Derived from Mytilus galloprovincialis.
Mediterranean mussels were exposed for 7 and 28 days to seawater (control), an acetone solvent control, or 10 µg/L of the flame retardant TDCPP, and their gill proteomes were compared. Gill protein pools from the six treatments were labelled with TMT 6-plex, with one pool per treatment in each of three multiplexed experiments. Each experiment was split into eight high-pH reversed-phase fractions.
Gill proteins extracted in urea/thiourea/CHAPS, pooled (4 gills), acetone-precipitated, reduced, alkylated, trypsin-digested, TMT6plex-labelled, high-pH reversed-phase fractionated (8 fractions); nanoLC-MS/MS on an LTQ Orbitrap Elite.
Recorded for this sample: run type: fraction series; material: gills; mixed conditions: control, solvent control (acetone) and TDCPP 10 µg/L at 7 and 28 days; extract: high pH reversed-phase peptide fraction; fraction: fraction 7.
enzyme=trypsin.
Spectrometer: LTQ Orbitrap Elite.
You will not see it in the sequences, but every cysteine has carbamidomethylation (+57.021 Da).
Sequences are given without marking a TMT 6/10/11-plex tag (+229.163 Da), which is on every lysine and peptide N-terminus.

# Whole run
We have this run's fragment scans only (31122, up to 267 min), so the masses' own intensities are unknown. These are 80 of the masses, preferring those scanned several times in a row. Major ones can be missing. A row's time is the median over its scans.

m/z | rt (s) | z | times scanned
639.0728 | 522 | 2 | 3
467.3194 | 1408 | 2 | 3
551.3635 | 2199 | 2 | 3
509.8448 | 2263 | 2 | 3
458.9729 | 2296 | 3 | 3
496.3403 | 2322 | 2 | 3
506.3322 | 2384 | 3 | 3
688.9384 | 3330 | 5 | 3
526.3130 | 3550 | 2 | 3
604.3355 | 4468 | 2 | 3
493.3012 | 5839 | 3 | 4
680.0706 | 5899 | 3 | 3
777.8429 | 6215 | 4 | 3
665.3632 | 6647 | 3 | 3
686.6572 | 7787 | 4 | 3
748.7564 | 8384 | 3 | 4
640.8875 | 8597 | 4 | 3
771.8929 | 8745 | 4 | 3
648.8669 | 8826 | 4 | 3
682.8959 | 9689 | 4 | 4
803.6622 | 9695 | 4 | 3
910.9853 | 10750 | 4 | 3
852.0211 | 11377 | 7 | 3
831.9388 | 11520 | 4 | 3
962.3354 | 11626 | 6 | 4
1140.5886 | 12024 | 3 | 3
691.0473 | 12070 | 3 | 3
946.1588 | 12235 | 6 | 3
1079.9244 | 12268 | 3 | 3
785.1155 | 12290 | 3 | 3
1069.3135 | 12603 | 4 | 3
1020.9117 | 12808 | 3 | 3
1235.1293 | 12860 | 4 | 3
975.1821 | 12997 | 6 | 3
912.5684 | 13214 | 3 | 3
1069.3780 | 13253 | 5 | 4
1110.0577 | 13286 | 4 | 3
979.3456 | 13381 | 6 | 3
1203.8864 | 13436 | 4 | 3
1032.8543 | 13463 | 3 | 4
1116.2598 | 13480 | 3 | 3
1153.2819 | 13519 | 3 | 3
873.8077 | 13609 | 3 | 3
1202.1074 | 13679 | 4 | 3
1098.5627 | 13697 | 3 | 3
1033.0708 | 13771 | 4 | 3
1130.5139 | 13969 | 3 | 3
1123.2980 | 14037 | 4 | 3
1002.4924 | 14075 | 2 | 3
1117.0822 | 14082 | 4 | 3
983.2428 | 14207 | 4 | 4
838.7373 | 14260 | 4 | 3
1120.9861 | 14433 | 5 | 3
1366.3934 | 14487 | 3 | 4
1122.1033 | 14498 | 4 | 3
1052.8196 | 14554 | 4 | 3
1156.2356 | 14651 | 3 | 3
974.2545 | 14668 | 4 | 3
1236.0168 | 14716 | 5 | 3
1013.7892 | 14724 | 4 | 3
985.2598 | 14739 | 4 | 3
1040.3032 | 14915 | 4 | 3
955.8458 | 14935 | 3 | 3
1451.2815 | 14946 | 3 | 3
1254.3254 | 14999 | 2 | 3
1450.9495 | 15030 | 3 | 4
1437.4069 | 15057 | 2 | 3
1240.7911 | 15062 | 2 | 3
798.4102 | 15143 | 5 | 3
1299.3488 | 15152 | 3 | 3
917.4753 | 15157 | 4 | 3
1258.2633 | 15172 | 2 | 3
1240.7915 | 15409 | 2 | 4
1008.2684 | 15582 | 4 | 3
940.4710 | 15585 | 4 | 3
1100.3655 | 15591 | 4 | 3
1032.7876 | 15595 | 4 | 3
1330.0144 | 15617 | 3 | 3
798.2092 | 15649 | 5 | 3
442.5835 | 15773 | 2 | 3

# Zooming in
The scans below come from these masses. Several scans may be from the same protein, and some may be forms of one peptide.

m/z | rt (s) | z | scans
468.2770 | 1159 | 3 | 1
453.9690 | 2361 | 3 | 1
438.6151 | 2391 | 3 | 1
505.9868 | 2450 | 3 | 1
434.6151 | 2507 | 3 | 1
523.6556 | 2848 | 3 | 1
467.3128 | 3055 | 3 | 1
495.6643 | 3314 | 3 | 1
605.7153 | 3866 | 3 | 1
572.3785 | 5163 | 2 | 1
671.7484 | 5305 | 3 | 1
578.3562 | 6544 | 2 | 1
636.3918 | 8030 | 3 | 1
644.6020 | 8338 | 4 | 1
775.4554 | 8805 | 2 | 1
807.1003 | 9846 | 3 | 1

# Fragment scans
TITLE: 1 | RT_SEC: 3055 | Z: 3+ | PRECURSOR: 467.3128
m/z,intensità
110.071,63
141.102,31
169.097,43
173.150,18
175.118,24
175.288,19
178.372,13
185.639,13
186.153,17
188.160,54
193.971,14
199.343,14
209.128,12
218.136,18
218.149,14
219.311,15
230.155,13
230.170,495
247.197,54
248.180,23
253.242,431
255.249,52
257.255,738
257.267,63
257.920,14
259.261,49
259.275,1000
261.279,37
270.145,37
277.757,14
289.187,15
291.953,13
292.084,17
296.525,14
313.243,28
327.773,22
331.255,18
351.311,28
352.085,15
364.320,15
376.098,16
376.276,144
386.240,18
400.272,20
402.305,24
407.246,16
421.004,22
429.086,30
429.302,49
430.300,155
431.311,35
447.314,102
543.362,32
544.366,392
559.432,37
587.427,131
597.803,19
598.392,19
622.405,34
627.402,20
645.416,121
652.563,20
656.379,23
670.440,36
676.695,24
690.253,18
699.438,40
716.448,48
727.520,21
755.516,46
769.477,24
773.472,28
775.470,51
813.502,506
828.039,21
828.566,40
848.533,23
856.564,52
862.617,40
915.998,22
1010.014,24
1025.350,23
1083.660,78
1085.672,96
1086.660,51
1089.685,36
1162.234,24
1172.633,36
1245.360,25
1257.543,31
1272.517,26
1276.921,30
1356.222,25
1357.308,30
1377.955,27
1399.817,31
Proposed peptide: KPATPAK, high, 99%
Labelled peaks: 813.502 (y(6)), 230.170 (cleaved tag), 544.366 (y(3)), 376.276 (y(1)), 587.427 (b(1)), 645.416 (y(4)), 447.314 (y(2)), 856.564 (b(4)), 429.302 (y(2)-18), 716.448 (y(5)), 755.516 (b(3)), 828.566 (a(4)), 270.145 (PAT internal), 559.432 (a(1)), 727.520 (a(3)), 627.402 (y(4)-18)

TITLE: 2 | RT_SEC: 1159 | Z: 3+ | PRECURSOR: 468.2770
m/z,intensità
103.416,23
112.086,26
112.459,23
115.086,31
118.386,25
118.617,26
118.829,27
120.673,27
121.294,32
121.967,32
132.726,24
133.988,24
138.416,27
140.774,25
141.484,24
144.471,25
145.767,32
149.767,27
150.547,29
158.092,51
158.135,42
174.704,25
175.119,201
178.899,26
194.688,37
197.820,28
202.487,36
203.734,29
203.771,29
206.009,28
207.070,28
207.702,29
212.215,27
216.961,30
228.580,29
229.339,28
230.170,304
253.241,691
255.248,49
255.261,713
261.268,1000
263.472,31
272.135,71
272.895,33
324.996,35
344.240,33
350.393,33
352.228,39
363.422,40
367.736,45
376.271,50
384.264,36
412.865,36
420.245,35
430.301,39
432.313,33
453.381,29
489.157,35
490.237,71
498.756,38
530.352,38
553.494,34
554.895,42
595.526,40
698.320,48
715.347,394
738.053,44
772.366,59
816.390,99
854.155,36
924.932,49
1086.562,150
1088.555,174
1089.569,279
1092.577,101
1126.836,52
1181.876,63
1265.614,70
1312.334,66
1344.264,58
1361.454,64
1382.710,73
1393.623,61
Proposed peptide: KTPQSNNR, fairly high, 90%
Labelled peaks: 715.347 (y(6)), 230.170 (cleaved tag), 175.119 (y(1)), 816.390 (y(7)), 490.237 (y(4)), 272.135 (y(2)-17), 158.092 (y(1)-17), 698.320 (y(6)-17), 384.264 (b(3)-18^2+), 112.086 (immonium R-17)

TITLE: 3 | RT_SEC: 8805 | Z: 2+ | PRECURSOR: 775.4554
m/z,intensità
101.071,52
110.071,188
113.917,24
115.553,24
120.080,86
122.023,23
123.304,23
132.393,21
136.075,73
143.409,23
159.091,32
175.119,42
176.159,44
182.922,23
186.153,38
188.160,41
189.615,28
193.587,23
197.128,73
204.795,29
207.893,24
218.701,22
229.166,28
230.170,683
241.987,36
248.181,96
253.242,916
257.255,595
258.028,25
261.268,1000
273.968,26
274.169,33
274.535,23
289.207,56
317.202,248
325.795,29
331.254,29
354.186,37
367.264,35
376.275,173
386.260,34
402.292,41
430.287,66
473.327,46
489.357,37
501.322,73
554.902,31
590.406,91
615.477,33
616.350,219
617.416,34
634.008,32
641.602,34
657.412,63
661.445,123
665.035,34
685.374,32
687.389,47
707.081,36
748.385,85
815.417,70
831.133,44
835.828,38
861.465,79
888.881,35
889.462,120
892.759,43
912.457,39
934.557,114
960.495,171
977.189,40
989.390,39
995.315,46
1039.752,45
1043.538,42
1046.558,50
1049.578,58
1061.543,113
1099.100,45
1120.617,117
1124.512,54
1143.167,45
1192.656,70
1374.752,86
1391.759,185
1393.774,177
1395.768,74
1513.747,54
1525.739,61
Proposed peptide: SIADCIATLK, high, 99%
Labelled peaks: 230.170 (cleaved tag), 317.202 (b(1)), 616.350 (b(4)), 376.275 (y(1)), 960.495 (b(7)), 661.445 (y(4)), 889.462 (b(6)), 1120.617 (y(8)), 934.557 (y(6)), 1061.543 (b(8)), 590.406 (y(3)), 861.465 (a(6)), 501.322 (b(3)), 430.287 (b(2)), 1049.578 (y(7)), 289.207 (a(1)), 473.327 (a(3)), 1043.538 (b(8)-18), 402.292 (a(2)), 489.357 (y(2))

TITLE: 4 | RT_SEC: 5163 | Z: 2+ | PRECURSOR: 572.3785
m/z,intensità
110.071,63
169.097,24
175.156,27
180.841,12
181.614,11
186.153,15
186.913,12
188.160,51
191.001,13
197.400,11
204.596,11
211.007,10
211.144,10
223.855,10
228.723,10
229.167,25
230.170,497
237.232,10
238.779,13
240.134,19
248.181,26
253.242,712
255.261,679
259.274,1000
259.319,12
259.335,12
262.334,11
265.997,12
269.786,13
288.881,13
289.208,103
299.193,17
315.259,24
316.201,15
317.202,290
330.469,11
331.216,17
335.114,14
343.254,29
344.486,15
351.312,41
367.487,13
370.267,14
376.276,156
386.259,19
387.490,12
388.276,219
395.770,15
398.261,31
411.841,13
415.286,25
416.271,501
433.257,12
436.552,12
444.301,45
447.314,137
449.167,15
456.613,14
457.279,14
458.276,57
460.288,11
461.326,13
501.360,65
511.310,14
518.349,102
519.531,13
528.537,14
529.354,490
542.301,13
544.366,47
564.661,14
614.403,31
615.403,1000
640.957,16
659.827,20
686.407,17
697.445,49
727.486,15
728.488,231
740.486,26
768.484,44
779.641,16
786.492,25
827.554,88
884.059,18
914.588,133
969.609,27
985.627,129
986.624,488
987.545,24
Proposed peptide: SVLPAAK, high, 99%
Labelled peaks: 615.403 (y(4)), 416.271 (b(2)), 230.170 (cleaved tag), 529.354 (b(3)), 317.202 (b(1)), 728.488 (y(5)), 388.276 (a(2)), 376.276 (y(1)), 447.314 (y(2)), 289.208 (a(1)), 518.349 (y(3)), 827.554 (y(6)), 501.360 (a(3)), 697.445 (b(5)), 768.484 (b(6)), 398.261 (b(2)-18), 740.486 (a(6)), 169.097 (PA internal), 240.134 (PAA internal), 211.144 (LP internal)

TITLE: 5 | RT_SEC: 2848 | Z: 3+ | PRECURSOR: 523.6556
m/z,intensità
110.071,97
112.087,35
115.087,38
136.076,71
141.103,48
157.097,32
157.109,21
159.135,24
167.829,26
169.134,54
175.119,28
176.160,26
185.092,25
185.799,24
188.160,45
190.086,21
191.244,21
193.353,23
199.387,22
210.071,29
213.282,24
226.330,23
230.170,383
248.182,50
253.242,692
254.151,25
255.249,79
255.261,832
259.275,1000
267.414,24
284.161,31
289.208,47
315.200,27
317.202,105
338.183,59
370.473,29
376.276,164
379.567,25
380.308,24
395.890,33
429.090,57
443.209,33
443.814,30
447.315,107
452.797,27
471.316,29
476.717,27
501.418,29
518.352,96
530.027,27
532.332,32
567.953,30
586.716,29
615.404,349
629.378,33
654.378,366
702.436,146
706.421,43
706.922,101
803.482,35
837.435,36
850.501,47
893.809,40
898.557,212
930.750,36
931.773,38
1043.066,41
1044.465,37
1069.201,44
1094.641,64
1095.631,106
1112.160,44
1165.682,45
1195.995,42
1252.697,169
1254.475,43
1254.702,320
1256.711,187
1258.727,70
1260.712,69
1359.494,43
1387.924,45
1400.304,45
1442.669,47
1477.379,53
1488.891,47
Proposed peptide: SPTRPVSPAAK, high, 99%
Labelled peaks: 230.170 (cleaved tag), 654.378 (b(4)-17), 615.404 (y(4)), 898.557 (y(7)), 376.276 (y(1)), 702.436 (y(5)), 447.315 (y(2)), 317.202 (b(1)), 518.352 (y(3)), 289.208 (a(1)), 850.501 (b(6)-17), 112.087 (immonium R-17), 284.161 (PVS internal)

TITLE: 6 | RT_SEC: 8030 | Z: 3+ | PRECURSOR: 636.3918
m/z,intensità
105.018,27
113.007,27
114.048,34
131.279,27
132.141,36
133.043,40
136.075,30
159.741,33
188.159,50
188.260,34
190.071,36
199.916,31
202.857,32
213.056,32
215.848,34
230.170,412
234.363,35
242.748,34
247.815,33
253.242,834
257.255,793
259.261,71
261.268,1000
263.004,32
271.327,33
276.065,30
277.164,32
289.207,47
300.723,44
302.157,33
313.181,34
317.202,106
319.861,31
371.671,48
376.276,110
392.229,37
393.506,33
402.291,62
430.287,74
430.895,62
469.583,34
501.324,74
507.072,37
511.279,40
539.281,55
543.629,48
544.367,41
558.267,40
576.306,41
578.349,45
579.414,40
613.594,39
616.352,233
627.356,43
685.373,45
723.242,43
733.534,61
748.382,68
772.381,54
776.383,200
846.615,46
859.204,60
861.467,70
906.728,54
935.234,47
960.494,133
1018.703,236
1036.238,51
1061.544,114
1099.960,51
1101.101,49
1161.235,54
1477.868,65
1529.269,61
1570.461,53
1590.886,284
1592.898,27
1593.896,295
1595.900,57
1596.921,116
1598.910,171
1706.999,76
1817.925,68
Relative to scan 3, the neutral mass is about 357.26 Da heavier. Recurring here: that scan's b(1), b(2), b(3), b(4), b(8) and y(1). Shifted by that mass: that scan's y(2) to 846.615 (y(3) here), y(4) to 1018.703 (y(5) here).
Proposed peptide: SIADCIATLKK, high, 99%
Labelled peaks: 230.170 (cleaved tag), 1018.703 (y(5)), 616.352 (b(4)), 776.383 (b(5)), 1061.544 (b(8)), 376.276 (y(1)), 317.202 (b(1)), 501.324 (b(3)), 430.287 (b(2)), 748.382 (a(5)), 402.291 (a(2)), 733.534 (y(2)), 289.207 (a(1)), 846.615 (y(3)), 133.043 (immonium C(cam))

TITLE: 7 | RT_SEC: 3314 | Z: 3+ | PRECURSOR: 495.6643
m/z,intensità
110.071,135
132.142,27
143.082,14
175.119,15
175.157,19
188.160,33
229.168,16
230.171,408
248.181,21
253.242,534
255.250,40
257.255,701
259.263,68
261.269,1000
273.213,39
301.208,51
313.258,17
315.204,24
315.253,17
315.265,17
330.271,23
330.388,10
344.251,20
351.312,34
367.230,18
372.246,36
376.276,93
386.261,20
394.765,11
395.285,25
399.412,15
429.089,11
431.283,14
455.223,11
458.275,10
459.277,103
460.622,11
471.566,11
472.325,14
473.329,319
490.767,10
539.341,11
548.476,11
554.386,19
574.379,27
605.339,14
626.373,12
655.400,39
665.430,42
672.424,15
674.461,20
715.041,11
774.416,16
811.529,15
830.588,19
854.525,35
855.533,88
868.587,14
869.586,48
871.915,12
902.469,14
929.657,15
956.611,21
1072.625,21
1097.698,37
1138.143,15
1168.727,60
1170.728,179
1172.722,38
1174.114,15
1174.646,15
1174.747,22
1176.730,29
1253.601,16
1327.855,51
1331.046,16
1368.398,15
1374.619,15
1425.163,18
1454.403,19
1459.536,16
Proposed peptide: AASPVKPK, fairly high, 90%
Labelled peaks: 230.171 (cleaved tag), 473.329 (y(2)), 459.277 (b(3)), 376.276 (y(1)), 301.208 (b(1)), 655.400 (b(5)), 273.213 (a(1)), 372.246 (b(2)), 344.251 (a(2)), 830.588 (y(3)), 929.657 (y(4)), 431.283 (a(3))

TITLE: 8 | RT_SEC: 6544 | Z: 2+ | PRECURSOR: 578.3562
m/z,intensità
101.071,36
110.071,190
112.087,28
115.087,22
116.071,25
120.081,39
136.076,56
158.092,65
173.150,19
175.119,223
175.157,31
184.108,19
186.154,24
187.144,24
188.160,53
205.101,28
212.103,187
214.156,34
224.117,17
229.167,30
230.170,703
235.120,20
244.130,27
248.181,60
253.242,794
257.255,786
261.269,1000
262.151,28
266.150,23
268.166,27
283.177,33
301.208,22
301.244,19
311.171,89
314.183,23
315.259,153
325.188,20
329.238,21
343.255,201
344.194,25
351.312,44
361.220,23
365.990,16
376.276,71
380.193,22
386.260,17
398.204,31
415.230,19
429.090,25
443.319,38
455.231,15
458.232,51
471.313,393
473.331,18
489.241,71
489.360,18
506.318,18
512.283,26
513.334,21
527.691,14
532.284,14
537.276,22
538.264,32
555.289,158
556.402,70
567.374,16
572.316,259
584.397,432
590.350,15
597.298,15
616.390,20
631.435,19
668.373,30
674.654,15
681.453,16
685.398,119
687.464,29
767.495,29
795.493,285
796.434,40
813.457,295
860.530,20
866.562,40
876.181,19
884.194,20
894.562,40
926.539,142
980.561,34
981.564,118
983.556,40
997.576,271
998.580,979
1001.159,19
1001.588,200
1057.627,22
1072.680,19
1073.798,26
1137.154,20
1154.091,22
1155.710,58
Proposed peptide: IQLPNVSR, high, 99%
Labelled peaks: 230.170 (cleaved tag), 584.397 (b(3)), 471.313 (b(2)), 813.457 (y(7)), 795.493 (b(5)), 572.316 (y(5)), 175.119 (y(1)), 343.255 (b(1)), 555.289 (y(5)-17), 315.259 (a(1)), 685.398 (y(6)), 311.171 (PNV internal), 556.402 (a(3)), 158.092 (y(1)-17), 1155.710 (prec), 458.232 (y(4)-17), 894.562 (b(6)), 796.434 (y(7)-17), 866.562 (a(6)), 443.319 (a(2)), 101.071 (immonium Q), 398.204 (PNVS internal), 668.373 (y(6)-17), 767.495 (a(5)), 262.151 (y(2)), 112.087 (immonium R-17), 344.194 (y(3)-17), 361.220 (y(3)), 325.188 (LPN internal), 681.453 (b(4)), 567.374 (b(3)-17)

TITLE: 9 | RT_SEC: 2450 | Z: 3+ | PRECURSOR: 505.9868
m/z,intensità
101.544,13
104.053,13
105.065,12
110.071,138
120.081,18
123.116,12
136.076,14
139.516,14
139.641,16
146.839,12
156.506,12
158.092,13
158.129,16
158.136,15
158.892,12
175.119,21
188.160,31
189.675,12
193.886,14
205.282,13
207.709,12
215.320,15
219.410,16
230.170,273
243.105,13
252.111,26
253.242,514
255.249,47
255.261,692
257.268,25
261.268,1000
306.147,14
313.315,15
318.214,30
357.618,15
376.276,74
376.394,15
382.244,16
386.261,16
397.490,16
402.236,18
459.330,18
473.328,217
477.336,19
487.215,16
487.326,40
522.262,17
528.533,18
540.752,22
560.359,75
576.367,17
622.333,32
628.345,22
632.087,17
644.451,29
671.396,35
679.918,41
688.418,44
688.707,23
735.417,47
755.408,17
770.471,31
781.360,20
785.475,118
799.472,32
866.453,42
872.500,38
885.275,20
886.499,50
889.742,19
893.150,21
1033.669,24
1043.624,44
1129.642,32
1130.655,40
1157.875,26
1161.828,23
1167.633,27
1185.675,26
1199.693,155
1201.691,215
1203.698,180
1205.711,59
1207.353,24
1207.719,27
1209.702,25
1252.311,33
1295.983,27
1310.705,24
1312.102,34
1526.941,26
Proposed peptide: GKSPQSPK, fairly high, 90%
Labelled peaks: 230.170 (cleaved tag), 473.328 (y(2)), 785.475 (y(5)), 560.359 (y(3)), 376.276 (y(1)), 1043.624 (b(6)), 688.418 (y(4)), 872.500 (y(6)), 671.396 (y(4)-17), 644.451 (b(2))

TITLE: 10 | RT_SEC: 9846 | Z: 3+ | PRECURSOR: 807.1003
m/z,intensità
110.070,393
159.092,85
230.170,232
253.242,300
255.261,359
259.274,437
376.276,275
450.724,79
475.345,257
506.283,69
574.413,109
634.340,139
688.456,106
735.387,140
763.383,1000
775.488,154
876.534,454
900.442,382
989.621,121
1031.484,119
Proposed peptide: FEQEHMVNWITSNVVK, high, 99%
Labelled peaks: 763.383 (b(4)), 876.534 (y(6)), 110.070 (immonium H), 900.442 (b(5)), 376.276 (y(1)), 475.345 (y(2)), 230.170 (cleaved tag), 775.488 (y(5)), 735.387 (a(4)), 634.340 (b(3)), 989.621 (y(7)), 1031.484 (b(6)), 574.413 (y(3)), 688.456 (y(4)), 159.092 (immonium W), 450.724 (b(5)^2+), 506.283 (b(2))

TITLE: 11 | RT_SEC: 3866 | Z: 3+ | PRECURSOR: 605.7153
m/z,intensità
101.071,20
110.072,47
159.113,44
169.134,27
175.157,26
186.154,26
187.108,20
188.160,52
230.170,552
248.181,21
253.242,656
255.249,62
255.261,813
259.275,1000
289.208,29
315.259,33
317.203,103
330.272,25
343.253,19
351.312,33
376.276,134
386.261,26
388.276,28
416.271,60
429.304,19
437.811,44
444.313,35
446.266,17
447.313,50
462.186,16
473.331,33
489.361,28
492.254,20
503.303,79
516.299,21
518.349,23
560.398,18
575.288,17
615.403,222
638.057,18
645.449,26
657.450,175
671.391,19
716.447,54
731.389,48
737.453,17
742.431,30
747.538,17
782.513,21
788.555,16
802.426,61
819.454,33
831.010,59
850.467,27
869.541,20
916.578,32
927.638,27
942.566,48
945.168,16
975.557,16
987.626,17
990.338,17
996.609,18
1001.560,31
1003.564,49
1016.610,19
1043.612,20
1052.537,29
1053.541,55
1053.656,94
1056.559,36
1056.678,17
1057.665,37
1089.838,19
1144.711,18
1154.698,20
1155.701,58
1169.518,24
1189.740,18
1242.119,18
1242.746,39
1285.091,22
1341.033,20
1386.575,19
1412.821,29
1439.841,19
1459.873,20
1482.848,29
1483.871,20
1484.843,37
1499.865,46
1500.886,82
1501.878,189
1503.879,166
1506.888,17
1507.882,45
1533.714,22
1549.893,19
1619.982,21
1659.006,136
Proposed peptide: SVSPAAKTPAAK, fairly high, 90%
Labelled peaks: 230.170 (cleaved tag), 615.403 (y(4)), 376.276 (y(1)), 317.203 (b(1)), 503.303 (b(3)), 416.271 (b(2)), 716.447 (y(5)), 447.313 (y(2)), 742.431 (b(6)), 289.208 (a(1)), 388.276 (a(2)), 518.349 (y(3)), 671.391 (b(5)), 429.304 (y(2)-18), 1056.678 (y(6)-17)

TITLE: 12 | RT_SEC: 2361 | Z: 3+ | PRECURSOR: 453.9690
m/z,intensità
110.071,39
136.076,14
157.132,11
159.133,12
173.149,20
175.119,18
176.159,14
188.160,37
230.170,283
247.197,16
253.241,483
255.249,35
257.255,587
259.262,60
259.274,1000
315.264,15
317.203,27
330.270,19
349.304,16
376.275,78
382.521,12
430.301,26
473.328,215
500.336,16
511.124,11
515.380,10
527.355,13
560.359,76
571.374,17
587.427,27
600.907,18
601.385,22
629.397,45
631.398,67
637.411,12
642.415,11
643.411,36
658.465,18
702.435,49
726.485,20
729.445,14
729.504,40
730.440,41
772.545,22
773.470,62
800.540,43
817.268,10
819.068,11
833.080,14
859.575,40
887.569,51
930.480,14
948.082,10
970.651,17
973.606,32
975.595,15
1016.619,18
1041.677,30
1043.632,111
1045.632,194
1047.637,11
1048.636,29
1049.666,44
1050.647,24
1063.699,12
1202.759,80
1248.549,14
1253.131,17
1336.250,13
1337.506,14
Proposed peptide: KAAASPK, high, 99%
Labelled peaks: 230.170 (cleaved tag), 473.328 (y(2)), 376.275 (y(1)), 560.359 (y(3)), 631.398 (y(4)), 773.470 (y(6)), 887.569 (b(5)), 702.435 (y(5)), 800.540 (b(4)), 859.575 (a(5)), 729.504 (b(3)), 587.427 (b(1)), 772.545 (a(4)), 658.465 (b(2))

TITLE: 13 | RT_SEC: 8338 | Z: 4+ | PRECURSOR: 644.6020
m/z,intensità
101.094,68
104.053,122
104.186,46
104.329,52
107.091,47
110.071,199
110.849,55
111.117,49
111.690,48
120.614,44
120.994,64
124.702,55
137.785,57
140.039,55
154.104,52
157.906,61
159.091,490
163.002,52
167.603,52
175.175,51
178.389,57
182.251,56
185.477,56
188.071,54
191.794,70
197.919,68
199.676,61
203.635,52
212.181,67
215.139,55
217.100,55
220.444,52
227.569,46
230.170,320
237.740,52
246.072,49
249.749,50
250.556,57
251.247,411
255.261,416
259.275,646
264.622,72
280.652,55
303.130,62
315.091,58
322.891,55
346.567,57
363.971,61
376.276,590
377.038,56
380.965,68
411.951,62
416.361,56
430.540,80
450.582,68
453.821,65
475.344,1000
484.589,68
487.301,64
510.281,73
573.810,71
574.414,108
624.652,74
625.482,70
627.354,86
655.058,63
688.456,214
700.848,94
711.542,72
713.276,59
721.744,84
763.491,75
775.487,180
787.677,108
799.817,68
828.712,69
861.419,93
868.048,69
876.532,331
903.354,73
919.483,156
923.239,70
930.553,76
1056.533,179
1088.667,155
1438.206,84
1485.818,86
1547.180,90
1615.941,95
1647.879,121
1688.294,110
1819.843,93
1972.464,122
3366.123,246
Compared with scan 10, this peptide measures about 156.10 Da heavier. Recurring here: scan 10's y(1), y(2), y(3), y(4), y(5) and y(6). Shifted by that mass: scan 10's b(4) to 919.483 (b(5) here), b(5) to 1056.533 (b(6) here).
Proposed peptide: RFEQEHMVNWITSNVVK, high, 99%
Labelled peaks: 475.344 (y(2)), 376.276 (y(1)), 159.091 (immonium W), 876.532 (y(6)), 230.170 (cleaved tag), 688.456 (y(4)), 110.071 (immonium H), 775.487 (y(5)), 1056.533 (b(6)), 919.483 (b(5)), 104.053 (immonium M), 574.414 (y(3)), 700.848 (b(9)^2+), 303.130 (TSN internal)

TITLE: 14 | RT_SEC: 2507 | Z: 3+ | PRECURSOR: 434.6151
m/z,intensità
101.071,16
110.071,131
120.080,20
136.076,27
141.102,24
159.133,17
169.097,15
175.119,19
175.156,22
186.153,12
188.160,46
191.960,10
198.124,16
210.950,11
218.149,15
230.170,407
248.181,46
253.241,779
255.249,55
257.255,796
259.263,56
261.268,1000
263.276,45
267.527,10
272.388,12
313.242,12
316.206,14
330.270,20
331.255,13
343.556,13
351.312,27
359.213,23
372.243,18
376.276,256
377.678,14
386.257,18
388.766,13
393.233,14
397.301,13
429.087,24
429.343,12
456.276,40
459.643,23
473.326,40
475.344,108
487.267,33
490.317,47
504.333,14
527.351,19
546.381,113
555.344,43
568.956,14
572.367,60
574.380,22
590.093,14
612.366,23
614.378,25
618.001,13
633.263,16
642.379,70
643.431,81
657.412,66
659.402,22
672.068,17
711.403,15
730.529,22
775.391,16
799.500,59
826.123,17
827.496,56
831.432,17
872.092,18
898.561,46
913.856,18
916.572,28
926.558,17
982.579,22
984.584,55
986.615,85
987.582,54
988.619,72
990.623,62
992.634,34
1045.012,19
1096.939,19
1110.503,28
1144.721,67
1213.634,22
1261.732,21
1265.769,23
Proposed peptide: RSVSPAVK, high, 99%
Labelled peaks: 230.170 (cleaved tag), 376.276 (y(1)), 546.381 (y(3)), 475.344 (y(2)), 643.431 (y(4)), 642.379 (b(4)-17), 572.367 (b(3)), 799.500 (a(6)), 827.496 (b(6)), 898.561 (y(7)-18), 555.344 (b(3)-17), 456.276 (b(2)-17), 916.572 (y(7)), 659.402 (b(4)), 926.558 (b(7))

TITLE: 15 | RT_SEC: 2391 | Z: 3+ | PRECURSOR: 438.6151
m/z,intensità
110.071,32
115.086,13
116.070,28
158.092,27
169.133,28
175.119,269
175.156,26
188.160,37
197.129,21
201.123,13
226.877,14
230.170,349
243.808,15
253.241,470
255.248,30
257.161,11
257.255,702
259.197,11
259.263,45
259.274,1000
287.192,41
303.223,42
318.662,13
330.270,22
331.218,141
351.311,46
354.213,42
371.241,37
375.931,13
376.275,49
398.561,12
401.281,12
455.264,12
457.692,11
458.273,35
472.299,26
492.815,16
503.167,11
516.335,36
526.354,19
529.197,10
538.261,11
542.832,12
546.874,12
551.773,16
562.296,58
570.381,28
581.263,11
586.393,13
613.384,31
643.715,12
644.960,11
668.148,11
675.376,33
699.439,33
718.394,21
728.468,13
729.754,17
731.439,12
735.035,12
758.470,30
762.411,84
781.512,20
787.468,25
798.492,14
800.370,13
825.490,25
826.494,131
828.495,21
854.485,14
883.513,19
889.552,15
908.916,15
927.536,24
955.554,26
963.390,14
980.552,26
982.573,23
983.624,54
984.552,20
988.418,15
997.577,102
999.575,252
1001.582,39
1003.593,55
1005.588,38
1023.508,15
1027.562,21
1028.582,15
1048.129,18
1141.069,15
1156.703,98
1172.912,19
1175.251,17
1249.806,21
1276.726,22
Proposed peptide: TPAKSPVR, fairly high, 90%
Labelled peaks: 230.170 (cleaved tag), 175.119 (y(1)), 331.218 (b(1)), 983.624 (y(7)), 303.223 (a(1)), 354.213 (y(3)-17), 371.241 (y(3)), 458.273 (y(4)), 158.092 (y(1)-17), 472.299 (b(5)^2+), 257.161 (y(2)-17)

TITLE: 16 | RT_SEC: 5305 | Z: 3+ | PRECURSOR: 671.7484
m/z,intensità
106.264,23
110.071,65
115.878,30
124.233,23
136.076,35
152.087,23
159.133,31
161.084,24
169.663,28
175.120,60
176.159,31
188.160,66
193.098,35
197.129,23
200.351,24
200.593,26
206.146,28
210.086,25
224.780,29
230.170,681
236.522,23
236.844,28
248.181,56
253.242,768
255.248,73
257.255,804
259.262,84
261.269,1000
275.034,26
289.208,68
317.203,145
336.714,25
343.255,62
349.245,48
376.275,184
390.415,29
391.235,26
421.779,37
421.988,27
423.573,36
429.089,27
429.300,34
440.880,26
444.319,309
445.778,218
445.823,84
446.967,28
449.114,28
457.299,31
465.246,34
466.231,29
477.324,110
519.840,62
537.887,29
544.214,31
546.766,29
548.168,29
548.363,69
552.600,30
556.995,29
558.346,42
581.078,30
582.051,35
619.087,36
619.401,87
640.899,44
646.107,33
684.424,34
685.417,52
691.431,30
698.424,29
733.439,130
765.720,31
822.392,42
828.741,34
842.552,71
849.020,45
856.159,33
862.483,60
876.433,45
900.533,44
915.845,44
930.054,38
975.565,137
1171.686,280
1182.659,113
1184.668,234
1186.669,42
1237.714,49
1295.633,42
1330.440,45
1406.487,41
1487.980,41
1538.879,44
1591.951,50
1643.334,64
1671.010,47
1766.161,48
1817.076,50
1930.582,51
Proposed peptide: SPAKPVLENAATK, high, 99%
Labelled peaks: 230.170 (cleaved tag), 1171.686 (y(9)), 376.275 (y(1)), 317.203 (b(1)), 975.565 (y(7)), 733.439 (y(5)), 477.324 (y(2)), 619.401 (y(4)), 842.552 (b(4)), 548.363 (y(3)), 289.208 (a(1)), 519.840 (b(6)^2+), 862.483 (y(6)), 849.020 (y(12)^2+), 640.899 (b(8)^2+), 421.779 (b(4)^2+), 457.299 (a(3))

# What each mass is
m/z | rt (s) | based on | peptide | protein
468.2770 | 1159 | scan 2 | KTPQSNNR | Antigen KI-67 (A0A8B6CXX8)
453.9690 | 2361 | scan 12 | KAAASPK | Antigen KI-67 (A0A8B6CXX8)
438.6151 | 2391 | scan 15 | TPAKSPVR | Antigen KI-67 (A0A8B6CXX8)
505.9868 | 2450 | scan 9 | GKSPQSPK | Antigen KI-67 (A0A8B6CXX8)
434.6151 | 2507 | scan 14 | RSVSPAVK | Antigen KI-67 (A0A8B6CXX8)
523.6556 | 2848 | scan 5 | SPTRPVSPAAK | Antigen KI-67 (A0A8B6CXX8)
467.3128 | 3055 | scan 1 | KPATPAK | Antigen KI-67 (A0A8B6CXX8)
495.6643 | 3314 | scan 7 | AASPVKPK | Antigen KI-67 (A0A8B6CXX8)
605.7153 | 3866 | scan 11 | SVSPAAKTPAAK | Antigen KI-67 (A0A8B6CXX8)
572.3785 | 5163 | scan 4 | SVLPAAK | Antigen KI-67 (A0A8B6CXX8)
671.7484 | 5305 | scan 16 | SPAKPVLENAATK | Antigen KI-67 (A0A8B6CXX8)
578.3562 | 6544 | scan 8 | IQLPNVSR | Antigen KI-67 (A0A8B6CXX8)
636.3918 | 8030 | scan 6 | SIADCIATLKK | ATP synthase subunit b (A0A8B6GFA2)
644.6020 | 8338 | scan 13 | RFEQEHMVNWITSNVVK | ATP synthase subunit b (A0A8B6GFA2)
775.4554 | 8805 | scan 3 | SIADCIATLK | ATP synthase subunit b (A0A8B6GFA2)
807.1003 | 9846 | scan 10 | FEQEHMVNWITSNVVK | ATP synthase subunit b (A0A8B6GFA2)

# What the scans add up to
- Scans 1, 2, 4, 5, 7, 8, 9, 11, 12, 14, 15 and 16: 12 peptides of Antigen KI-67 (MGAL_10B066930, A0A8B6CXX8). These scans cover residues 38-45, 271-283, 349-355, 381-388, 464-475, 522-529, 704-714, 797-804, 976-983, 1426-1432, 1654-1660 and 1874-1881 of its 1987 residues.
- Scans 3, 6, 10 and 13: 4 peptides of ATP synthase subunit b (MGAL_10B016461, A0A8B6GFA2). These scans cover residues 243-259 and 269-279 of its 288 residues.